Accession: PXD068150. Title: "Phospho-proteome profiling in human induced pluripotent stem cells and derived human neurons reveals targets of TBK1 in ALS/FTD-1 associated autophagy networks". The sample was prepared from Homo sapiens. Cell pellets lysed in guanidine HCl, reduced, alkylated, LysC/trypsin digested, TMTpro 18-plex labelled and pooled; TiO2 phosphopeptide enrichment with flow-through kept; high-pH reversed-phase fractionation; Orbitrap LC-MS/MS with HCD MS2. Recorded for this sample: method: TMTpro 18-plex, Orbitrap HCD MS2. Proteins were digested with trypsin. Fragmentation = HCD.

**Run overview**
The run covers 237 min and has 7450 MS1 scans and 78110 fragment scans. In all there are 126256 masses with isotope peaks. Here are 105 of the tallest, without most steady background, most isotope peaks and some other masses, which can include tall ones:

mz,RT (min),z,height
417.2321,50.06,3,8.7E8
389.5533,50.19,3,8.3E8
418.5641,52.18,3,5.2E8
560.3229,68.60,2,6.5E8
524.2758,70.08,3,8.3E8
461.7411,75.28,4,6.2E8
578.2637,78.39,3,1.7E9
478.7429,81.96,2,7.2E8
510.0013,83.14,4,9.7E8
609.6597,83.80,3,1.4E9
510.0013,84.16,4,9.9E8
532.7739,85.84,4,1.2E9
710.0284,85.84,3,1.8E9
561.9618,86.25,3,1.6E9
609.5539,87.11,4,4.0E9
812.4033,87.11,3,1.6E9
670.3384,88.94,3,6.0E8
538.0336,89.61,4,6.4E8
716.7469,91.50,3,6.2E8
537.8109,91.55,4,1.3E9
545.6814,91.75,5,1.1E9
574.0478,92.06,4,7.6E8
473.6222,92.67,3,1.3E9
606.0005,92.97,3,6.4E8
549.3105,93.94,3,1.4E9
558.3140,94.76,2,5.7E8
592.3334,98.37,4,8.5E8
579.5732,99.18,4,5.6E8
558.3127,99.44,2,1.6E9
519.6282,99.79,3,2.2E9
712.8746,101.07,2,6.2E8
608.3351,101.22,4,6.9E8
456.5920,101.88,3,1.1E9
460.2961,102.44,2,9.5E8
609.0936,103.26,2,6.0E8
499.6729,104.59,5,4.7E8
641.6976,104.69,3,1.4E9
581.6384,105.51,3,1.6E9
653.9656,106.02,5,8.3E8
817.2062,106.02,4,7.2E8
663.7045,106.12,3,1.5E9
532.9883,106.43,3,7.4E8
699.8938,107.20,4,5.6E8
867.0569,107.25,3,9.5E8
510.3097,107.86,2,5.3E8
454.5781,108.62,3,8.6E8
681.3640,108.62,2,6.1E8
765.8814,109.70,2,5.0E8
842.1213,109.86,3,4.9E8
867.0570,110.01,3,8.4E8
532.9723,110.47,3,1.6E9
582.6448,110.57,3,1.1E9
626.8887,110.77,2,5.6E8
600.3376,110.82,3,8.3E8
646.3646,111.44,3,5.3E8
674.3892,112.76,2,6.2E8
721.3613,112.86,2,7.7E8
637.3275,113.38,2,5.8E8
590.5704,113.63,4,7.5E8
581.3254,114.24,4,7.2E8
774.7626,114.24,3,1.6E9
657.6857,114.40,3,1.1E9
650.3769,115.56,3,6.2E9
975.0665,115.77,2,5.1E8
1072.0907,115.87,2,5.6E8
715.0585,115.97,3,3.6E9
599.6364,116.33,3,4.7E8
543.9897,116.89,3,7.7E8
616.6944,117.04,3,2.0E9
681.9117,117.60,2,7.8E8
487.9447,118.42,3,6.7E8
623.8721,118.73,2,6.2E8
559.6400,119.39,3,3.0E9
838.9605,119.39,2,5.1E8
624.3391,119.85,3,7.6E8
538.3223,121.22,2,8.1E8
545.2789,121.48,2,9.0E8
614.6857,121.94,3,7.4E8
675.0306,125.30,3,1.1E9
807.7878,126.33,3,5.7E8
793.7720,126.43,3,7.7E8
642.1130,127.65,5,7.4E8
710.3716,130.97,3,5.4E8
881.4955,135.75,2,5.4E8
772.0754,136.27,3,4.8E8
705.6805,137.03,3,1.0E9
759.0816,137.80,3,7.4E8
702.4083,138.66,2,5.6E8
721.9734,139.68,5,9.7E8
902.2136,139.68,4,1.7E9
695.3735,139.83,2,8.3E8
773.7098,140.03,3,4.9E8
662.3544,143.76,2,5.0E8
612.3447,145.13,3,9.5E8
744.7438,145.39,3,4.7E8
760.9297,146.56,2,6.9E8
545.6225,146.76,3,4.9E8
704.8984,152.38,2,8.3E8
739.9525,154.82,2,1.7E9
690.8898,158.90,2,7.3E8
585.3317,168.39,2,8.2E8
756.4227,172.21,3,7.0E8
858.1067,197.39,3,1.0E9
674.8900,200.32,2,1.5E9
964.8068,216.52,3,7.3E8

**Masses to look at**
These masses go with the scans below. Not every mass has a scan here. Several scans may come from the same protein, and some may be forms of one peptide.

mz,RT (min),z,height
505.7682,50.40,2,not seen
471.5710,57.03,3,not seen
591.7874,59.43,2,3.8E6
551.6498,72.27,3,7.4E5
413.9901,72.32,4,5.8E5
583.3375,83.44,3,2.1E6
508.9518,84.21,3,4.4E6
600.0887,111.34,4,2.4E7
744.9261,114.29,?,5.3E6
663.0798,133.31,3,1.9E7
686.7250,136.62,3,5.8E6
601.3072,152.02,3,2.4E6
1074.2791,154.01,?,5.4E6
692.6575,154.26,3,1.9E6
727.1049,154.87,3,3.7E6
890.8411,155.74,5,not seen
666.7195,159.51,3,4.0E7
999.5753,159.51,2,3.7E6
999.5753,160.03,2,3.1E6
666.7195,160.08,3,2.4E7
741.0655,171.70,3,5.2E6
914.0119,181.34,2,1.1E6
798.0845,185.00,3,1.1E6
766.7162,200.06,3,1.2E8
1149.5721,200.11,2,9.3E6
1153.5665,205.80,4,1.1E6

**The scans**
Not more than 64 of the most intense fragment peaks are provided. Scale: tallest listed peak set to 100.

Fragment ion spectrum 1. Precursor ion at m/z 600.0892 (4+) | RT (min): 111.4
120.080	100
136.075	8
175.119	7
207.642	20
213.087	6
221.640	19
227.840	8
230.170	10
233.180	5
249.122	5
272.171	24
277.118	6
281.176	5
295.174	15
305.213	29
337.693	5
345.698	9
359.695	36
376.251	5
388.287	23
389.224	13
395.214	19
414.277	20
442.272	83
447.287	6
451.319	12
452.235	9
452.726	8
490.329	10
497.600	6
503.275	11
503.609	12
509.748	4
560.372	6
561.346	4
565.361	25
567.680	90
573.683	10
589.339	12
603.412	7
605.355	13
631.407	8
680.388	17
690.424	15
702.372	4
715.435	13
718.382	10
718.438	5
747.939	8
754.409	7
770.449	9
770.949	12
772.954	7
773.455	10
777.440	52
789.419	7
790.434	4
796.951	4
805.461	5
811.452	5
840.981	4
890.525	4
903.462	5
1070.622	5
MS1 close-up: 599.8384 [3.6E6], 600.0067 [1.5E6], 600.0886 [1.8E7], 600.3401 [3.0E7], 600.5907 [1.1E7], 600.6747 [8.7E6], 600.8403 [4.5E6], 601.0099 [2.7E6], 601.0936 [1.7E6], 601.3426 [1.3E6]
Leading candidate: [+304.2071]-HFEANN[+0.9840]GK[+304.2071]LPDNK[+304.2071], probability 99%
Assigned peaks: 120.080 (F immonium), 213.087 (internal PD), 221.640 (b1^2), 249.122 (internal FE-CO), 277.118 (internal FE), 295.174 (b2^2), 305.213 (intact tag), 359.695 (b3^2), 389.224 (y4^2), 395.214 (b4^2), 414.277 (a1), 442.272 (b1), 451.319 (y1), 452.235 (b5^2), 490.329 (internal GK[+304.2071]), 503.275 (b8^3), 503.609 (b8^3 13C), 509.748 (b6^2), 561.346 (a2), 565.361 (y2), 589.339 (b2), 603.412 (internal GK[+304.2071]L), 605.355 (internal N[+0.9840]GK[+304.2071]), 680.388 (y3), 690.424 (y7^2), 718.382 (b3), 718.438 (internal N[+0.9840]GK[+304.2071]L), 747.939 (y8^2), 754.409 (b8^2), 777.440 (y4), 789.419 (b4), 890.525 (y5), 903.462 (b5)

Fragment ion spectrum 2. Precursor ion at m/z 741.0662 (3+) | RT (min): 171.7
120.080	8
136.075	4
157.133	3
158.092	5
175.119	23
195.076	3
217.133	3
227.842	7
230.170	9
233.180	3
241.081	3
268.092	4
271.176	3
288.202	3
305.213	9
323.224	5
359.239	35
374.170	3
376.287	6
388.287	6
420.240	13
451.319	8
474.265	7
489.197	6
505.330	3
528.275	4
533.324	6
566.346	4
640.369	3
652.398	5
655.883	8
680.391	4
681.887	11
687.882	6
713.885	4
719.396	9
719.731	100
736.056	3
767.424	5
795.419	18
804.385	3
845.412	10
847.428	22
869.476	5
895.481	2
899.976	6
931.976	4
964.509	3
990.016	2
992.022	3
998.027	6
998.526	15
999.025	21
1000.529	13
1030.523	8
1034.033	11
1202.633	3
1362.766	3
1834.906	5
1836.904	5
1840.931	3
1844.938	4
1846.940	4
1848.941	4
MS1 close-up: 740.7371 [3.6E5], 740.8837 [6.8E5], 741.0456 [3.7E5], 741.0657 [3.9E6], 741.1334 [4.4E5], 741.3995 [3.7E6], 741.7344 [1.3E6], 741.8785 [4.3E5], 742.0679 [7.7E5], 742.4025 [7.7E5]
Leading candidate: [+304.2071]-DLFDM[+15.9949]K[+304.2071]PFEDALR, probability 99%
Assigned peaks: 120.080 (F immonium), 158.092 (y1-NH3), 175.119 (y1), 271.176 (y2-NH3), 288.202 (y2), 305.213 (intact tag), 359.239 (y3), 374.170 (internal PFE), 420.240 (b1), 474.265 (y4), 489.197 (internal PFED), 505.330 (a2), 533.324 (b2), 640.369 (y8^2), 652.398 (a3), 680.391 (b3), 681.887 (y9-CH4SO^2), 687.882 (b6^2), 713.885 (y9^2), 719.731 (p-CH4SO^3), 767.424 (a4), 795.419 (b4), 847.428 (y7), 931.976 (b10^2), 1362.766 (y9-CH4SO), 1844.938 (b10-H2O)

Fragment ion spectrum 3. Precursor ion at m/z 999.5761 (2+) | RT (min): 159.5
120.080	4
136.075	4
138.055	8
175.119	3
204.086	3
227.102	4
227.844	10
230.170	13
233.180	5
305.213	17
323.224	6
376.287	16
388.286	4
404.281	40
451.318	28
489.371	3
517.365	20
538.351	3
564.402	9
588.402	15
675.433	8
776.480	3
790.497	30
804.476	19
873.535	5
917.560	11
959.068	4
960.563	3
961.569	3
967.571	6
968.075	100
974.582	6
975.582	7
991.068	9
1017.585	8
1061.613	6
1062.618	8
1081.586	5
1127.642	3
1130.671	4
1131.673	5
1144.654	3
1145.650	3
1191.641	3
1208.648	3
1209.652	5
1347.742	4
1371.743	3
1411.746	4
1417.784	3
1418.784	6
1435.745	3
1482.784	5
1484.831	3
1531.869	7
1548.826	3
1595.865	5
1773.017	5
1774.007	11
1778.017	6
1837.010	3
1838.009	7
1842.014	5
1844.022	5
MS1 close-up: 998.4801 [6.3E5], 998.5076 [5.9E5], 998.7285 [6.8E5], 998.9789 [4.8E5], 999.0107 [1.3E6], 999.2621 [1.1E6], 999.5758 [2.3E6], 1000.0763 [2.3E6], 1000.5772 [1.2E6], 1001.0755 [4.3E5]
Leading candidate: [+304.2071]-VIASELGSM[+15.9949]PELK[+304.2071], probability 99%
Assigned peaks: 305.213 (intact tag), 376.287 (a1), 404.281 (b1), 451.318 (y1), 489.371 (a2), 517.365 (b2), 564.402 (y2), 588.402 (b3), 675.433 (b4), 776.480 (a5), 790.497 (y4), 804.476 (b5), 873.535 (y5-CH4SO), 917.560 (b6), 960.563 (y6-CH4SO), 961.569 (y6-CH4SO 13C), 967.571 (p-CH4SO^2), 974.582 (b7), 975.582 (b7 13C), 1017.585 (y7-CH4SO), 1061.613 (b8), 1062.618 (b8 13C), 1081.586 (y7), 1130.671 (y8-CH4SO), 1131.673 (y8-CH4SO 13C), 1144.654 (b9-CH4SO), 1145.650 (b9-CH4SO 13C), 1208.648 (b9), 1209.652 (b9 13C), 1417.784 (y11-CH4SO), 1418.784 (y11-CH4SO 13C)

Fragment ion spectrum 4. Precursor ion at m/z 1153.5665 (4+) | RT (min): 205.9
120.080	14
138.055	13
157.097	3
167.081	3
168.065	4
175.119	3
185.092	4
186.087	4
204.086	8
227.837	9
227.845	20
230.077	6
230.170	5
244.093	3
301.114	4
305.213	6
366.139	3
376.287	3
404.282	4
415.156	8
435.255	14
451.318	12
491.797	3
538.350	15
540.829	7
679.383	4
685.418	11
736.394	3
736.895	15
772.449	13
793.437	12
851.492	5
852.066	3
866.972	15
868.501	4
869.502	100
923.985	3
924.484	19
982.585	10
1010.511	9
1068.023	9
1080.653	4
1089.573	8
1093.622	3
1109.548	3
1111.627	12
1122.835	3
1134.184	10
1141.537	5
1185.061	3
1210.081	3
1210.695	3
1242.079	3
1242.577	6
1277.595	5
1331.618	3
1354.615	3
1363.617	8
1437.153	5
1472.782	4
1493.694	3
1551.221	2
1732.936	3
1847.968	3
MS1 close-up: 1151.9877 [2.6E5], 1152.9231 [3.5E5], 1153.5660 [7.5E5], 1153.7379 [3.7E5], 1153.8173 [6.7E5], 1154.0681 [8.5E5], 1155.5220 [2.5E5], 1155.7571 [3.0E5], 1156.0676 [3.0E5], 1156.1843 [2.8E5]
Leading candidate: [+304.2071]-VEK[+304.2071]DYNDLFDGDDM[+15.9949]SNAGDFLNDNAVEIPSFSK[+304.2071] at M+1, probability 95%
Assigned peaks: 120.080 (F immonium), 157.097 (internal PS-CO), 167.081 (internal PS-H2O), 185.092 (internal PS), 186.087 (internal NA), 230.077 (internal ND), 244.093 (internal AGD), 301.114 (internal DNA), 305.213 (intact tag), 376.287 (a1), 404.282 (b1), 415.156 (internal NDNA), 435.255 (y5^2), 451.318 (y1), 491.797 (y6^2), 538.350 (y2), 540.829 (b4^2), 679.383 (b6^2), 685.418 (y3), 736.895 (b7^2), 772.449 (y4), 793.437 (b8^2), 851.492 (y5-H2O), 866.972 (b9^2), 869.502 (y5), 924.484 (b10^2), 982.585 (y6), 1010.511 (b12^2), 1068.023 (b13^2), 1080.653 (b4), 1093.622 (y7-H2O), 1111.627 (y7), 1141.537 (b14^2), 1185.061 (b15^2), 1210.695 (y8), 1242.079 (b16^2), 1242.577 (b16^2 13C), 1277.595 (b17^2), 1354.615 (b19-H2O^2), 1363.617 (b19^2), 1437.153 (b20^2), 1472.782 (b7), 1493.694 (b21^2), 1732.936 (b9), 1847.968 (b10)

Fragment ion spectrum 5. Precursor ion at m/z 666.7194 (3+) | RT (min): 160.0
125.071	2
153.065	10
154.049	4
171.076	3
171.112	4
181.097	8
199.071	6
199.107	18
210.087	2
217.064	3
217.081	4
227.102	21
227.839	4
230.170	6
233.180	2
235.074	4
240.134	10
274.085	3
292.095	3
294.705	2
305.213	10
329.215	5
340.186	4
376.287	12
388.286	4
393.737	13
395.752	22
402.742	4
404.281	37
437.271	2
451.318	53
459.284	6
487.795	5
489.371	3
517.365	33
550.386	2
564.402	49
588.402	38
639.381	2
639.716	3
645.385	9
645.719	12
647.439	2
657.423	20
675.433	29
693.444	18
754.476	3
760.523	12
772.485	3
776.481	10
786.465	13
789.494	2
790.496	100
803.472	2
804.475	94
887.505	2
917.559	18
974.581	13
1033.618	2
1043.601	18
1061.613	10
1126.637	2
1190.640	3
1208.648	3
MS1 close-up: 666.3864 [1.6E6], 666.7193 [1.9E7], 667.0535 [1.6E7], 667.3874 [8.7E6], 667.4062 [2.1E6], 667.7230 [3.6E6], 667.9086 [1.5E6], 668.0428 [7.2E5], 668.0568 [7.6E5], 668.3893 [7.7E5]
Same neutral mass as scan 3, in a different charge state and at about the same time. The peaks in common include that scan's b5, b6, b7, b8, b9, y1, y2 and y4.
Leading candidate: [+304.2071]-VIASELGSM[+15.9949]PELK[+304.2071], probability 99%
Assigned peaks: 171.112 (internal LG), 199.071 (internal SE-H2O), 199.107 (internal PE-CO), 217.064 (internal SM[+15.9949]-H2O), 217.081 (internal SE), 227.102 (internal PE), 235.074 (internal SM[+15.9949]), 274.085 (internal GSM[+15.9949]-H2O), 292.095 (internal GSM[+15.9949]), 305.213 (intact tag), 340.186 (internal PEL), 376.287 (a1), 395.752 (y4^2), 404.281 (b1), 451.318 (y1), 489.371 (a2), 517.365 (b2), 564.402 (y2), 588.402 (b3), 645.385 (p-CH4SO^3), 645.719 (p-CH4SO^3 13C), 647.439 (a4), 657.423 (b4-H2O), 675.433 (b4), 693.444 (y3), 772.485 (y4-H2O), 776.481 (a5), 786.465 (b5-H2O), 790.496 (y4), 804.475 (b5), 917.559 (b6), 974.581 (b7), 1033.618 (a8), 1043.601 (b8-H2O), 1061.613 (b8), 1190.640 (b9-H2O), 1208.648 (b9)

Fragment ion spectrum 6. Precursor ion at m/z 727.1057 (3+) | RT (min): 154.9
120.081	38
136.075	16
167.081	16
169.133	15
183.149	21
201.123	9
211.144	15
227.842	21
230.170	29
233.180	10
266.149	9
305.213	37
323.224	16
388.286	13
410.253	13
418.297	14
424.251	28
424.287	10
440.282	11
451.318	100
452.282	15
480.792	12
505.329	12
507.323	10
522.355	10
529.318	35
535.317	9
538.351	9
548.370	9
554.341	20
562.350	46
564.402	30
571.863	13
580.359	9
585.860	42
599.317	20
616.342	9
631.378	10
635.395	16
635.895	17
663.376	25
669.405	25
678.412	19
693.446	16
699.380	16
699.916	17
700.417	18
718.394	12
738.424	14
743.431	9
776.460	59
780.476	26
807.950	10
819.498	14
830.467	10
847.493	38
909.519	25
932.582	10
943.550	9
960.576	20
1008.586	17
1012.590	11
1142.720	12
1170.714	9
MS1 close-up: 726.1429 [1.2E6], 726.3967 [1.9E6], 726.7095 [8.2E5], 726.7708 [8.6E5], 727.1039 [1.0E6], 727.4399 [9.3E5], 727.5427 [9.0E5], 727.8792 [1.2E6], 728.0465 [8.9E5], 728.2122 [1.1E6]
Leading candidate: [+304.2071]-RSLGEIPIVESEIK[+304.2071] at M+1, probability 99%
Assigned peaks: 305.213 (intact tag), 424.251 (b5^2), 451.318 (y1), 480.792 (b6^2), 529.318 (b7^2), 564.402 (y2), 585.860 (b8^2), 635.395 (b9^2), 635.895 (b9^2 13C), 693.446 (y3), 699.916 (b10^2), 700.417 (b10^2 13C), 743.431 (b11^2), 780.476 (y4), 807.950 (b12^2), 819.498 (a5), 830.467 (b5-NH3), 847.493 (b5), 909.519 (y5), 932.582 (a6), 943.550 (b6-NH3), 960.576 (b6), 1008.586 (y6), 1142.720 (a8), 1170.714 (b8)

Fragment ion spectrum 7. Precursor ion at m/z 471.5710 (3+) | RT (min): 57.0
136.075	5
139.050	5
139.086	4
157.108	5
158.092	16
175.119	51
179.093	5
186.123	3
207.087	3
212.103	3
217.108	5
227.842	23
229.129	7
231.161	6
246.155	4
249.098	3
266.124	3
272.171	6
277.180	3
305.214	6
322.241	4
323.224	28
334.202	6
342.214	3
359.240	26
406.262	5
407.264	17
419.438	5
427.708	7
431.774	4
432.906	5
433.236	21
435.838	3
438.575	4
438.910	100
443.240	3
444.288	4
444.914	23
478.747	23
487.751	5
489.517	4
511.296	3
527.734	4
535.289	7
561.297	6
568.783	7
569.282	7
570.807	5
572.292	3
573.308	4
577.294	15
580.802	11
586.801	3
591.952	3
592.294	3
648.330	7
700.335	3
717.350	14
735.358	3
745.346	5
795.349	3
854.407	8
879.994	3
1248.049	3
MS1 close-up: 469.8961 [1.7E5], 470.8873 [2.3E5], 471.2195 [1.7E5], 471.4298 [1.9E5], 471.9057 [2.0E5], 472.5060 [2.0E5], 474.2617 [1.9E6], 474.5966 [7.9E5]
Leading candidate: [+304.2071]-RHS[+79.9663]SSDLAR, probability 99%
Assigned peaks: 157.108 (y1-H2O), 158.092 (y1-NH3), 175.119 (y1), 229.129 (y2-NH3), 231.161 (b1^2), 246.155 (y2), 305.214 (intact tag), 334.202 (b3-H3PO4^2), 342.214 (y3-NH3), 359.240 (y3), 427.708 (y8-H3PO4^2), 438.910 (p-H3PO4^3), 478.747 (b6-H3PO4^2), 527.734 (b6^2), 535.289 (b7-H3PO4^2), 561.297 (y5), 570.807 (b8-H3PO4^2), 648.330 (y6), 717.350 (y7-H3PO4), 854.407 (y8-H3PO4)

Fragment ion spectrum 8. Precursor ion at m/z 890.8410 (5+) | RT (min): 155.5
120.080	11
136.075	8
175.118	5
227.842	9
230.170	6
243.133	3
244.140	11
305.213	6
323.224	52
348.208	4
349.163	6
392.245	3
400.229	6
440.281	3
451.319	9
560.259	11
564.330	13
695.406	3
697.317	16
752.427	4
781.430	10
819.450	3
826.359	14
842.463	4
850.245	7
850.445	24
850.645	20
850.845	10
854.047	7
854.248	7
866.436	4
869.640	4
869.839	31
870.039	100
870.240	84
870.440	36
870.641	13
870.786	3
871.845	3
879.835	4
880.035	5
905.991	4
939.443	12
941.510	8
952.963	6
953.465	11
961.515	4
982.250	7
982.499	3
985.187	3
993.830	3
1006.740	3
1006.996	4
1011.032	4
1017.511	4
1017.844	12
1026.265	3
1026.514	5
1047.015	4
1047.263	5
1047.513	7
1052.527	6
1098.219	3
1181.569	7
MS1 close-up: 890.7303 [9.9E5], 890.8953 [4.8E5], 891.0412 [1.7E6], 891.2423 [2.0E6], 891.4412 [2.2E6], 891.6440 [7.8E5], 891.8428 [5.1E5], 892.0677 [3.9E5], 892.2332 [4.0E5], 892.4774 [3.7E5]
Leading candidate: no peptide assigned

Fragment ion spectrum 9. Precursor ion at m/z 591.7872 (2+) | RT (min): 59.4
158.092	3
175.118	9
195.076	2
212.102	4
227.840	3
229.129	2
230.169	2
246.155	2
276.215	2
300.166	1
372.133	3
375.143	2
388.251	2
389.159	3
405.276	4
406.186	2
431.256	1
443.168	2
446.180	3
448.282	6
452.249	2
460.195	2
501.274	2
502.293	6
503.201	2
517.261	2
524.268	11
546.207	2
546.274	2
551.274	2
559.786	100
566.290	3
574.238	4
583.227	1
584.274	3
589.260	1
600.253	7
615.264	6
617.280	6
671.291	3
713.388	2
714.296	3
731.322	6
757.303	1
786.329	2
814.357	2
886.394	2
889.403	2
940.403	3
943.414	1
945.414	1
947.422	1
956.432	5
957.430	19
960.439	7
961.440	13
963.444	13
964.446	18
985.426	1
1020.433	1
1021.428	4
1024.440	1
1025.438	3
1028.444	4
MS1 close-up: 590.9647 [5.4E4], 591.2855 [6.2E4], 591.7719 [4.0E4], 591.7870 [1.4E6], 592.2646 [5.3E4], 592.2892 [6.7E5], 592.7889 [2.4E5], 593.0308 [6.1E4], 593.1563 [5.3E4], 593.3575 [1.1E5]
Leading candidate: [+304.2071]-M[+15.9949]NPNC[+57.0215]AR, probability 90%
Assigned peaks: 158.092 (y1-NH3), 175.118 (y1), 229.129 (y2-NH3), 246.155 (y2), 389.159 (y3-NH3), 406.186 (y3), 452.249 (b1), 502.293 (b2-CH4SO), 503.201 (y4-NH3), 559.786 (p-CH4SO^2), 566.290 (b2), 600.253 (y5-NH3), 617.280 (y5), 713.388 (b4-CH4SO), 714.296 (y6-NH3), 731.322 (y6)

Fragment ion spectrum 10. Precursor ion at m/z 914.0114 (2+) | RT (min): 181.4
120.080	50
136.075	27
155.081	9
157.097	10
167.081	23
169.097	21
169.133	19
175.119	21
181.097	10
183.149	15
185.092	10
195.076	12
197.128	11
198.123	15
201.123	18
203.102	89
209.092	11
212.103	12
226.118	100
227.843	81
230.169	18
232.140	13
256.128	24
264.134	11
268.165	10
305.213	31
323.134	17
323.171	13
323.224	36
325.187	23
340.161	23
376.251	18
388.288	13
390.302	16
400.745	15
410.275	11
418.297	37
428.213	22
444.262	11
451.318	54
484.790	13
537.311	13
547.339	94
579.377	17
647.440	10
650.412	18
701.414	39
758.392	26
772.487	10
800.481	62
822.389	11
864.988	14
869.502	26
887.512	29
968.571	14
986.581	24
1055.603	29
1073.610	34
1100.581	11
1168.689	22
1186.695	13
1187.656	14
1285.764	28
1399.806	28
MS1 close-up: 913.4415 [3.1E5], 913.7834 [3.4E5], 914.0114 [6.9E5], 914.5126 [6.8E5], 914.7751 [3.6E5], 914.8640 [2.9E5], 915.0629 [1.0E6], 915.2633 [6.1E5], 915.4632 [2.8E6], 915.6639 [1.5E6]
Leading candidate: [+304.2071]-IEPGVSVSLVNPQPS, probability 99%
Assigned peaks: 185.092 (y2-H2O), 203.102 (y2), 305.213 (intact tag), 323.171 (internal PQP), 340.161 (internal NPQ), 390.302 (a1), 418.297 (b1), 428.213 (y4), 547.339 (b2), 701.414 (b4), 772.487 (a5), 800.481 (b5), 869.502 (b6-H2O), 887.512 (b6), 968.571 (b7-H2O), 986.581 (b7), 1055.603 (b8-H2O), 1073.610 (b8), 1168.689 (b9-H2O), 1186.695 (b9), 1285.764 (b10), 1399.806 (b11)

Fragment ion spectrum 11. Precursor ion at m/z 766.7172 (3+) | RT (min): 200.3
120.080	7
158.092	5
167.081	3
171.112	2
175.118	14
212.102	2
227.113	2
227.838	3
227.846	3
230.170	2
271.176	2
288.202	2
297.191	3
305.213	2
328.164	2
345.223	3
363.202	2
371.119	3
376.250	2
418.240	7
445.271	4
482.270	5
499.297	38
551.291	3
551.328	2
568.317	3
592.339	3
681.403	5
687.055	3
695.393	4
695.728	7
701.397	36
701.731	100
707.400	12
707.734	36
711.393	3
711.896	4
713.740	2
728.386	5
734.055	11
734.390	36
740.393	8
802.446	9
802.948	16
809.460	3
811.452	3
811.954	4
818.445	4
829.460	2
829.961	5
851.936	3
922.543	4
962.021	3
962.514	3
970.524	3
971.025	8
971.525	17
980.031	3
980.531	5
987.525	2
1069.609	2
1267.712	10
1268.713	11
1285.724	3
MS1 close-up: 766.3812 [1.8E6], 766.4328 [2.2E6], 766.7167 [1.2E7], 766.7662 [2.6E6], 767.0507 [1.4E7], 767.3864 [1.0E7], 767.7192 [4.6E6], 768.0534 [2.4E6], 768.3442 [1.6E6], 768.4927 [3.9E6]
Leading candidate: [+304.2071]-AS[+79.9663]FSRPTFLQLS[+79.9663]PGGLR, probability 95%
Assigned peaks: 120.080 (F immonium), 158.092 (y1-NH3), 175.118 (y1), 212.102 (internal PGG), 271.176 (y2-NH3), 288.202 (y2), 305.213 (intact tag), 345.223 (y3), 376.250 (b1), 418.240 (b5-H3PO4^2), 445.271 (b2-H3PO4), 482.270 (y5-NH3), 499.297 (y5), 568.317 (y6-H3PO4), 592.339 (b3-H3PO4), 681.403 (y7-H3PO4), 711.393 (b10-H3PO4^2), 711.896 (b10-H3PO4^2 13C), 734.055 (p-H3PO4^3), 809.460 (y8-H3PO4), 829.460 (y15-H3PO4^2), 829.961 (y15-H3PO4^2 13C), 922.543 (y9-H3PO4), 1069.609 (y10-H3PO4), 1267.712 (y12-H3PO4), 1268.713 (y12-H3PO4 13C)

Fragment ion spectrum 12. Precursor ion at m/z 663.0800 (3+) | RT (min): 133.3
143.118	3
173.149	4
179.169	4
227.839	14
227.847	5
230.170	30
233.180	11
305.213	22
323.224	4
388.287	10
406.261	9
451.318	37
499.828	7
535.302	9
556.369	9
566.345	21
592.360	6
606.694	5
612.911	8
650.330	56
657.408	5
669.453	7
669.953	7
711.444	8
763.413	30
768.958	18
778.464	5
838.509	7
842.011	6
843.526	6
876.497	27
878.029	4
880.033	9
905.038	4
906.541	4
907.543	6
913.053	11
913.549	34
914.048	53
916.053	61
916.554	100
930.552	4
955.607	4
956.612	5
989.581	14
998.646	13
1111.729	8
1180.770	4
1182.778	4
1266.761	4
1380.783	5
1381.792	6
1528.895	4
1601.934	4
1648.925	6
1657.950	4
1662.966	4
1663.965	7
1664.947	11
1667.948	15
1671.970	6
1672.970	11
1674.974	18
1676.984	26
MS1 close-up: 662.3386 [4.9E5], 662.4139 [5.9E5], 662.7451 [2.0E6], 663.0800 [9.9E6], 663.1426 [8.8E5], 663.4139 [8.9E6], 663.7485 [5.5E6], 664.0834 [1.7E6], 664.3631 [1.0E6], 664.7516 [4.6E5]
Leading candidate: [+304.2071]-TEDIIIK[+304.2071]DK[+304.2071], probability 99%
Assigned peaks: 305.213 (intact tag), 406.261 (b1), 451.318 (y1), 499.828 (y3^2), 535.302 (b2), 556.369 (y4^2), 566.345 (y2), 612.911 (y5^2), 650.330 (b3), 657.408 (p-NH3^3), 669.453 (y6^2), 669.953 (y6^2 13C), 711.444 (b7^2), 763.413 (b4), 768.958 (b8^2), 876.497 (b5), 989.581 (b6), 998.646 (y3), 1111.729 (y4)

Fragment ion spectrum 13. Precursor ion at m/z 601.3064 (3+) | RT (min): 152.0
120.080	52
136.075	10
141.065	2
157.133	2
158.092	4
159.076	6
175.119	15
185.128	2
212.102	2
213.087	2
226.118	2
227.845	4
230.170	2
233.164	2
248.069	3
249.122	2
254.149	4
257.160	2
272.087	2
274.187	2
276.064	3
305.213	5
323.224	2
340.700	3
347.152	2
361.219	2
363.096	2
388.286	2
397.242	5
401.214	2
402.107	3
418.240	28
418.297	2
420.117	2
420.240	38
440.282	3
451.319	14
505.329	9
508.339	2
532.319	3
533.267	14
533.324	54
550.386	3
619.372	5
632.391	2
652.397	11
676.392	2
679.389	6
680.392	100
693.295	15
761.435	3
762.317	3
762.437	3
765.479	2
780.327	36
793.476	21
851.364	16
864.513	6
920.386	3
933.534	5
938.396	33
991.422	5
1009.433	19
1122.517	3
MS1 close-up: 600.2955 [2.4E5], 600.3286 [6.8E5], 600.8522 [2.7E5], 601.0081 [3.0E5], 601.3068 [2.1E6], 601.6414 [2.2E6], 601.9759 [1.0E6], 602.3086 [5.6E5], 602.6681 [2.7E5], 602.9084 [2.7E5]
Leading candidate: [+304.2071]-DIFLASASC[+57.0215]DGSVR, probability 99%
Assigned peaks: 120.080 (F immonium), 141.065 (internal AS-H2O), 157.133 (internal LA-CO), 158.092 (y1-NH3), 159.076 (internal AS), 175.119 (y1), 185.128 (internal LA), 248.069 (internal SC[+57.0215]), 257.160 (y2-NH3), 274.187 (y2), 276.064 (internal C[+57.0215]D), 305.213 (intact tag), 347.152 (y6^2), 361.219 (y3), 363.096 (internal SC[+57.0215]D), 401.214 (y4-NH3), 418.240 (y4), 420.117 (internal SC[+57.0215]DG), 420.240 (b1), 505.329 (a2), 533.267 (y5), 533.324 (b2), 652.397 (a3), 680.392 (b3), 693.295 (y6), 762.317 (y7-H2O), 765.479 (a4), 780.327 (y7), 793.476 (b4), 851.364 (y8), 864.513 (b5), 920.386 (y9-H2O), 933.534 (b6-H2O), 938.396 (y9), 991.422 (y10-H2O), 1009.433 (y10), 1122.517 (y11)

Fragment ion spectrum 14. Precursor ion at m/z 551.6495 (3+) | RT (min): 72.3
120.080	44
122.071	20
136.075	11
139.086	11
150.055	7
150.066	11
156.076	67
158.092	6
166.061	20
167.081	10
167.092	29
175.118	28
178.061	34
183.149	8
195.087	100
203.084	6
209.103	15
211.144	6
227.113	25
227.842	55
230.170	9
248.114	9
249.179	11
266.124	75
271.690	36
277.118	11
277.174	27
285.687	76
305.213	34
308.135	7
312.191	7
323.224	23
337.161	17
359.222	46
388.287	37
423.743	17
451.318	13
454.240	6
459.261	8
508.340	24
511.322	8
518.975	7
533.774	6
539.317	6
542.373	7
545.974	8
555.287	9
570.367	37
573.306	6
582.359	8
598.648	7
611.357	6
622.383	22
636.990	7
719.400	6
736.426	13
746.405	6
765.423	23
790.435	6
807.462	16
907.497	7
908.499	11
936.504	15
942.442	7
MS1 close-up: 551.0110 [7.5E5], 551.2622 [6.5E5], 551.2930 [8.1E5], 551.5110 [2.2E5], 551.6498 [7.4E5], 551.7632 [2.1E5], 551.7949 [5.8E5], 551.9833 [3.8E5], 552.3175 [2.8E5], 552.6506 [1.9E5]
Leading candidate: [+304.2071]-KHFEANNGK[+304.2071], probability 85%; or K[+304.2071]HFEANNGK[+304.2071], probability 10%
Assigned peaks, taking the likeliest candidate: 120.080 (F immonium), 277.174 (b2-NH3^2), 285.687 (b2^2), 305.213 (intact tag), 359.222 (b3^2), 423.743 (b4^2), 451.318 (y1), 459.261 (b5^2), 508.340 (y2), 533.774 (y7-NH3^2), 542.373 (a2), 545.974 (p-NH3^3), 570.367 (b2), 573.306 (b7^2), 622.383 (y3), 719.400 (y4-NH3), 736.426 (y4), 790.435 (y5-NH3), 807.462 (y5), 936.504 (y6)

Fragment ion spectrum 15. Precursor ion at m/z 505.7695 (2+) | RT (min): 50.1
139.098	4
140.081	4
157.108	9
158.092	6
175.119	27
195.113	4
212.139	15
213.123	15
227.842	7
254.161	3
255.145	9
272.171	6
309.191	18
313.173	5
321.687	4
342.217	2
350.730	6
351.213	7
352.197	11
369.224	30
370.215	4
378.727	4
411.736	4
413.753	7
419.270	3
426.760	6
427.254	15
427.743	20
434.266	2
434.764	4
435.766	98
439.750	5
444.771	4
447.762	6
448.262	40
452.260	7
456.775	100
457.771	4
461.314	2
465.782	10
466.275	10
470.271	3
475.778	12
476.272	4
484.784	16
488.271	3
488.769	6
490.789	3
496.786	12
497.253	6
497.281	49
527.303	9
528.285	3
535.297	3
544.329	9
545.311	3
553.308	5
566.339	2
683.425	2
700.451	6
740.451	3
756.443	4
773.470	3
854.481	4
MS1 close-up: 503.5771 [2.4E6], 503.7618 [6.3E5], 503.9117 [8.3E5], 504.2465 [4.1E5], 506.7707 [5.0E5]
Leading candidate: not identified

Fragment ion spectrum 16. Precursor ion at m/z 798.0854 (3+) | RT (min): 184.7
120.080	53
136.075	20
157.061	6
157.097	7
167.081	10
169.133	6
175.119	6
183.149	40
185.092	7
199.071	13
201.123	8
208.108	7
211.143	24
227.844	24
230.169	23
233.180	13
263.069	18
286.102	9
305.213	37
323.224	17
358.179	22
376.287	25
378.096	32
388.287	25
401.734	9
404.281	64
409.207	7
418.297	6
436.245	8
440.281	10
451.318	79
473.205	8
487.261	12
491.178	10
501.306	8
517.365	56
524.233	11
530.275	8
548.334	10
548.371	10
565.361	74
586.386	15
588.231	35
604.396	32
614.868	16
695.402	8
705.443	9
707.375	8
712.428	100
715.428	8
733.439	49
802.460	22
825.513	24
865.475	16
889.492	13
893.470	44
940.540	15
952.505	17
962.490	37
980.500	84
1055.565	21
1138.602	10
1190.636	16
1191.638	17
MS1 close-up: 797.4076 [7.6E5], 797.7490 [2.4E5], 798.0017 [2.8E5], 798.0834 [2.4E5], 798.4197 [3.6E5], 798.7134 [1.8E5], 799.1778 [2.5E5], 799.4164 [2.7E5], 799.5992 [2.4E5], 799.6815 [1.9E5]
Leading candidate: [+304.2071]-VLSEC[+57.0215]SPLM[+15.9949]N[+0.9840]DIFNK[+304.2071], probability 99%
Assigned peaks: 120.080 (F immonium), 157.097 (internal SP-CO), 167.081 (internal SP-H2O), 183.149 (internal PL-CO), 185.092 (internal SP), 201.123 (internal LS), 211.143 (internal PL), 263.069 (internal M[+15.9949]N[+0.9840]), 305.213 (intact tag), 358.179 (internal PLM[+15.9949]), 376.287 (a1), 378.096 (internal M[+15.9949]N[+0.9840]D), 404.281 (b1), 451.318 (y1), 473.205 (internal PLM[+15.9949]N[+0.9840]), 491.178 (internal LM[+15.9949]N[+0.9840]D), 517.365 (b2), 548.334 (y2-NH3), 565.361 (y2), 586.386 (b3-H2O), 588.231 (internal PLM[+15.9949]N[+0.9840]D), 604.396 (b3), 695.402 (y3-NH3), 705.443 (a4), 712.428 (y3), 715.428 (b4-H2O), 733.439 (b4), 825.513 (y4), 865.475 (a5), 893.470 (b5), 940.540 (y5), 952.505 (a6), 962.490 (b6-H2O), 980.500 (b6), 1055.565 (y6), 1138.602 (y7-CH4SO), 1190.636 (b8), 1191.638 (b8 13C)

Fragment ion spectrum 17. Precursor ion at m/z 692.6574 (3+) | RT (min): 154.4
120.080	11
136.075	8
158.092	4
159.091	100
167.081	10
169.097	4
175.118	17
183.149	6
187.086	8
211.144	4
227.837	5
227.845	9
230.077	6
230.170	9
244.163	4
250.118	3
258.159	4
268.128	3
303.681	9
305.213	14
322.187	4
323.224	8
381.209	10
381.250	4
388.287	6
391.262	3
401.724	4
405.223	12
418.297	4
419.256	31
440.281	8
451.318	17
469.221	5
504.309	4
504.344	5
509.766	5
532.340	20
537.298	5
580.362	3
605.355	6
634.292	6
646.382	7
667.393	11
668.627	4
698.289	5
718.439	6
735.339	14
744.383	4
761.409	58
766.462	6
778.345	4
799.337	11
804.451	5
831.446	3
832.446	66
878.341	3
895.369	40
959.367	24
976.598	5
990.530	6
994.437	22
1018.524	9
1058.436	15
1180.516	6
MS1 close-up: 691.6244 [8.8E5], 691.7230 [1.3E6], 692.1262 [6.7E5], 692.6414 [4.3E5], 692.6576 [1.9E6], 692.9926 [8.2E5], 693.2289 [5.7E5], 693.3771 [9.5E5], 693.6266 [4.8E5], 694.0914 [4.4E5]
Leading candidate: [+304.2071]-NINDAWVC[+57.0215]TNDM[+15.9949]FR, probability 99%
Assigned peaks: 120.080 (F immonium), 158.092 (y1-NH3), 159.091 (W immonium), 175.118 (y1), 230.077 (internal ND), 305.213 (intact tag), 322.187 (y2), 391.262 (a1), 405.223 (y3-CH4SO), 419.256 (b1), 469.221 (y3), 504.344 (a2), 532.340 (b2), 634.292 (y5-CH4SO), 646.382 (b3), 698.289 (y5), 735.339 (y6-CH4SO), 744.383 (b4-NH3), 761.409 (b4), 799.337 (y6), 804.451 (a5), 832.446 (b5), 895.369 (y7-CH4SO), 959.367 (y7), 990.530 (a6), 994.437 (y8-CH4SO), 1018.524 (b6), 1058.436 (y8), 1180.516 (y9-CH4SO)

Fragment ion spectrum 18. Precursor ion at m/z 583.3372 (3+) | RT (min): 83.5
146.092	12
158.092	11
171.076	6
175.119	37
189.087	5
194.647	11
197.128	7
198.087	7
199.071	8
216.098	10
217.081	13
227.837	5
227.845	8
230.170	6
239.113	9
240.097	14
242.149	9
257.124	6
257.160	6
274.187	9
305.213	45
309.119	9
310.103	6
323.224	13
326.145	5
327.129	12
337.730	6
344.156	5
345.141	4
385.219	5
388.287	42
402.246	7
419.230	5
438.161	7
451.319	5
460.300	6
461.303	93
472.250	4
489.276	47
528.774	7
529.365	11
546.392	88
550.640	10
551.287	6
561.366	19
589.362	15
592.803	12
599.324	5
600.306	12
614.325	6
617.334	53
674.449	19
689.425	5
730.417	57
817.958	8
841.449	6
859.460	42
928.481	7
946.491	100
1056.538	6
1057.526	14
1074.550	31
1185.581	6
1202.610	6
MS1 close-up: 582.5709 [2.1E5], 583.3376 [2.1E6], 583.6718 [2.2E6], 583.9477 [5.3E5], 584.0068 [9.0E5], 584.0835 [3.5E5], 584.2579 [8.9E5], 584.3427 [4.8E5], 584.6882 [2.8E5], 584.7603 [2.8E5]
Leading candidate: LK[+304.2071]QQSELQSQVR, probability 99%
Assigned peaks: 158.092 (y1-NH3), 175.119 (y1), 189.087 (internal SE-CO), 198.087 (internal QS-H2O), 199.071 (internal SE-H2O), 216.098 (internal QS), 217.081 (internal SE), 242.149 (internal LQ), 257.124 (internal QQ), 257.160 (y2-NH3), 274.187 (y2), 305.213 (intact tag), 326.145 (internal QQS-H2O), 327.129 (internal QSE-H2O), 337.730 (b3^2), 344.156 (internal QQS), 345.141 (internal QSE), 385.219 (y3-NH3), 402.246 (y3), 472.250 (y4-NH3), 489.276 (y4), 528.774 (y9-H2O^2), 529.365 (b2-NH3), 546.392 (b2), 561.366 (internal K[+304.2071]Q), 592.803 (y10-H2O^2), 599.324 (y5-H2O), 600.306 (y5-NH3), 617.334 (y5), 674.449 (b3), 689.425 (internal K[+304.2071]QQ), 730.417 (y6), 817.958 (y11^2), 841.449 (y7-H2O), 859.460 (y7), 928.481 (y8-H2O), 946.491 (y8), 1056.538 (y9-H2O), 1057.526 (y9-NH3), 1074.550 (y9), 1185.581 (y10-NH3), 1202.610 (y10)

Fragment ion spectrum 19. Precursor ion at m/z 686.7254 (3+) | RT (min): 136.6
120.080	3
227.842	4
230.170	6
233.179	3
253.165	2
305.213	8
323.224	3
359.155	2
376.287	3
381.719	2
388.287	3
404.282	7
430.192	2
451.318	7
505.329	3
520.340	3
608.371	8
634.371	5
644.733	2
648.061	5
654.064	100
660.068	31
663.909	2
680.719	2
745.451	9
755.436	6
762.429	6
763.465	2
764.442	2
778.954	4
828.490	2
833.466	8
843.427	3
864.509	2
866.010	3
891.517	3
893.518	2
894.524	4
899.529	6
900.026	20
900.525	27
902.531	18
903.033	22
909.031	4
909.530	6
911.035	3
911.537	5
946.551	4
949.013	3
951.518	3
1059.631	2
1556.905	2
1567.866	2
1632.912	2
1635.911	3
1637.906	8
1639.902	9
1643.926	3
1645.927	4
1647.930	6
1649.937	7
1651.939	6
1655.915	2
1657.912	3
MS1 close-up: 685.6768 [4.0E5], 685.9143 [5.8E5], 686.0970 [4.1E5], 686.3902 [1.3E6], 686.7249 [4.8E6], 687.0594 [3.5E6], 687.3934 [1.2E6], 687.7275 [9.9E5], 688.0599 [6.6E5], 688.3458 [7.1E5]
Leading candidate: [+304.2071]-VTEQALLRPQS[+79.9663]K[+304.2071], probability 99%
Assigned peaks: 305.213 (intact tag), 359.155 (internal TEQ), 376.287 (a1), 404.282 (b1), 430.192 (internal TEQA), 451.318 (y1), 505.329 (b2), 520.340 (y2-H3PO4), 608.371 (b8^2), 634.371 (b3), 654.064 (p-H3PO4^3), 663.909 (y9-H3PO4^2), 680.719 (p-H2O^3), 745.451 (y4-H3PO4), 755.436 (b11-H3PO4^2), 762.429 (b4), 778.954 (y11-H3PO4^2), 833.466 (b5), 843.427 (y4), 946.551 (b6), 1059.631 (b7), 1556.905 (y11-H3PO4)

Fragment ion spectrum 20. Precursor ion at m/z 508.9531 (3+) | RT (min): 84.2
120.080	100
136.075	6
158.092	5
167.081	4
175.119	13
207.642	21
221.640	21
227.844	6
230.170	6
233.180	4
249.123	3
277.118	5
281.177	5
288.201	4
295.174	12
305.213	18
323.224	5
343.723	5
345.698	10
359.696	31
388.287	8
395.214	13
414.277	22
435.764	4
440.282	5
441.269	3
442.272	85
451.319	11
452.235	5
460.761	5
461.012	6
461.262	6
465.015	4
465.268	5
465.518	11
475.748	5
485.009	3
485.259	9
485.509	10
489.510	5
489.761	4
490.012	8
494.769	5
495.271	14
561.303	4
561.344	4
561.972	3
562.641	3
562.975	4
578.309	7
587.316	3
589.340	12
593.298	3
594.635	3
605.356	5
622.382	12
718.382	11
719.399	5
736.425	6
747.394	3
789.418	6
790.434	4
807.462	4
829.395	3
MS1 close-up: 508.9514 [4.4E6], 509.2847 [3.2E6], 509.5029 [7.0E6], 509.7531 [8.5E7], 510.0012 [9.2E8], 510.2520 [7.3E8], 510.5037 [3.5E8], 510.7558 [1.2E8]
Against scan 14, this peptide measures about 128.09 Da lighter. Recurring here: that scan's y1, y3, y4 and y5. Moved by the same mass, divided by the ion's charge: scan 14's b2 to 442.272 (b1 here), b2^2 to 221.640 (b1^2 here), b3^2 to 295.174 (b2^2 here), b4^2 to 359.696 (b3^2 here), b5^2 to 395.214 (b4^2 here).
Leading candidate: [+304.2071]-HFEANNGK[+304.2071], probability 99%
Assigned peaks: 120.080 (F immonium), 221.640 (b1^2), 249.123 (internal FE-CO), 277.118 (internal FE), 295.174 (b2^2), 305.213 (intact tag), 359.696 (b3^2), 395.214 (b4^2), 414.277 (a1), 442.272 (b1), 451.319 (y1), 452.235 (b5^2), 561.344 (a2), 589.340 (b2), 605.356 (y3-NH3), 622.382 (y3), 718.382 (b3), 719.399 (y4-NH3), 736.425 (y4), 789.418 (b4), 790.434 (y5-NH3), 807.462 (y5)

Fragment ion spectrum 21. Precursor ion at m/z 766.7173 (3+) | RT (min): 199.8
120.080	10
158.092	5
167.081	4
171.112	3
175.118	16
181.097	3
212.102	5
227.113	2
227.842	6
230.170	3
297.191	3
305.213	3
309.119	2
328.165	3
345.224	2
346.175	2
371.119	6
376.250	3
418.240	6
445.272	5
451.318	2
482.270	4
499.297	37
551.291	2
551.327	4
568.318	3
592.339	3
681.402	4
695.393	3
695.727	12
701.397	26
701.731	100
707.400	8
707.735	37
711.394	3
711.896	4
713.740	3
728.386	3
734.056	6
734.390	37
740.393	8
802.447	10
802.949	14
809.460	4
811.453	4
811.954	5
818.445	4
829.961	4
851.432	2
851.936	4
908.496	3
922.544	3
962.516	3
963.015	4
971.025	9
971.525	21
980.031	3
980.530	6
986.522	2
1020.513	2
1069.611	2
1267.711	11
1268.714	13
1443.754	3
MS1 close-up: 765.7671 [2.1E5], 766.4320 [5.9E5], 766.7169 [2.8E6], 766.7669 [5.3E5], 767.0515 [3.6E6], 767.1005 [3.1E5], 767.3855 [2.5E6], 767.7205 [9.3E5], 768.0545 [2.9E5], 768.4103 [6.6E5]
Same precursor as scan 11. Shared peaks include scan 11's b1, y1, y3 and y5.
Leading candidate: [+304.2071]-AS[+79.9663]FSRPTFLQLS[+79.9663]PGGLR, probability 85%; or [+304.2071]-ASFS[+79.9663]RPTFLQLS[+79.9663]PGGLR, probability 10%
Assigned peaks, taking the likeliest candidate: 120.080 (F immonium), 158.092 (y1-NH3), 175.118 (y1), 212.102 (internal PGG), 305.213 (intact tag), 328.165 (internal PTF-H2O), 345.224 (y3), 346.175 (internal PTF), 376.250 (b1), 418.240 (b5-H3PO4^2), 445.272 (b2-H3PO4), 482.270 (y5-NH3), 499.297 (y5), 568.318 (y6-H3PO4), 592.339 (b3-H3PO4), 681.402 (y7-H3PO4), 711.394 (b10-H3PO4^2), 711.896 (b10-H3PO4^2 13C), 734.056 (p-H3PO4^3), 809.460 (y8-H3PO4), 851.432 (b12-H3PO4^2), 851.936 (b12-H3PO4^2 13C), 922.544 (y9-H3PO4), 1020.513 (y9), 1069.611 (y10-H3PO4), 1267.711 (y12-H3PO4), 1268.714 (y12-H3PO4 13C)

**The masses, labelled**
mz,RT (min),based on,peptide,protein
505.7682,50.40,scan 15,not assigned,-
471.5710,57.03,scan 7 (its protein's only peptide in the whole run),[+304.2071]-RHS[+79.9663]SSDLAR,ARAP3 (rests on one peptide)
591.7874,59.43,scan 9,[+304.2071]-M[+15.9949]NPNC[+57.0215]AR,LASP1
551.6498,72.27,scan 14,[+304.2071]-KHFEANNGK[+304.2071] (site uncertain),LARS1
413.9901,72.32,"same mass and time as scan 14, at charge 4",[+304.2071]-KHFEANNGK[+304.2071] (site uncertain),LARS1
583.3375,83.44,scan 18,LK[+304.2071]QQSELQSQVR,LASP1
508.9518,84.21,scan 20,[+304.2071]-HFEANNGK[+304.2071],LARS1
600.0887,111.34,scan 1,[+304.2071]-HFEANN[+0.9840]GK[+304.2071]LPDNK[+304.2071],LARS1
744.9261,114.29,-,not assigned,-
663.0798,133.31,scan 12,[+304.2071]-TEDIIIK[+304.2071]DK[+304.2071],LARS1
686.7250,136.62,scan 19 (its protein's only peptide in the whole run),[+304.2071]-VTEQALLRPQS[+79.9663]K[+304.2071],PLEKHA1 (rests on one peptide)
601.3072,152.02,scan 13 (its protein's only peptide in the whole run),[+304.2071]-DIFLASASC[+57.0215]DGSVR,WDHD1 (rests on one peptide)
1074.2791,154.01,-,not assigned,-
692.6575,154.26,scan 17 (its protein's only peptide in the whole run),[+304.2071]-NINDAWVC[+57.0215]TNDM[+15.9949]FR,NUTF2 (rests on one peptide)
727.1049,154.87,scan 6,[+304.2071]-RSLGEIPIVESEIK[+304.2071] at M+1,COPB1
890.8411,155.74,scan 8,not assigned,-
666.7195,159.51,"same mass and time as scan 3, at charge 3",[+304.2071]-VIASELGSM[+15.9949]PELK[+304.2071],LARS1
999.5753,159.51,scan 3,[+304.2071]-VIASELGSM[+15.9949]PELK[+304.2071],LARS1
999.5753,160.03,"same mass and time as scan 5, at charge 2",[+304.2071]-VIASELGSM[+15.9949]PELK[+304.2071],LARS1
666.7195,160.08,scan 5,[+304.2071]-VIASELGSM[+15.9949]PELK[+304.2071],LARS1
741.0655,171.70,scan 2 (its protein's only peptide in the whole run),[+304.2071]-DLFDM[+15.9949]K[+304.2071]PFEDALR,SHC1 (rests on one peptide)
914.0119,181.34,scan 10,[+304.2071]-IEPGVSVSLVNPQPS,LARS1
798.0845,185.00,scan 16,[+304.2071]-VLSEC[+57.0215]SPLM[+15.9949]N[+0.9840]DIFNK[+304.2071],COPB1
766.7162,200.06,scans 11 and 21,[+304.2071]-AS[+79.9663]FSRPTFLQLS[+79.9663]PGGLR,PPM1J
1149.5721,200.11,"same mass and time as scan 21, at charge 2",[+304.2071]-AS[+79.9663]FSRPTFLQLS[+79.9663]PGGLR (site uncertain),PPM1J
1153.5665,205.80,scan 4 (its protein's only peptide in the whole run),[+304.2071]-VEK[+304.2071]DYNDLFDGDDM[+15.9949]SNAGDFLNDNAVEIPSFSK[+304.2071] at M+1,WDHD1 (rests on one peptide)

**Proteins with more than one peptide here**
- Scans 1, 3, 5, 10, 12, 14 and 20: 6 peptides of Leucine--tRNA ligase, cytoplasmic (LARS1, Q9P2J5). These scans cover residues 131-139, 957-983 and 1063-1077 of its 1176 residues.
- Scans 4 and 13: 2 peptides of WD repeat and HMG-box DNA-binding protein 1 (WDHD1, O75717). These scans cover residues 148-161 and 319-351 of its 1129 residues.
- Scans 6 and 16: 2 peptides of Coatomer subunit beta (COPB1, P53618). These scans cover residues 481-494 and 619-633 of its 953 residues.
- Scans 9 and 18: 2 peptides of LIM and SH3 domain protein 1 (LASP1, Q14847). These scans cover residues 1-7 and 74-85 of its 261 residues.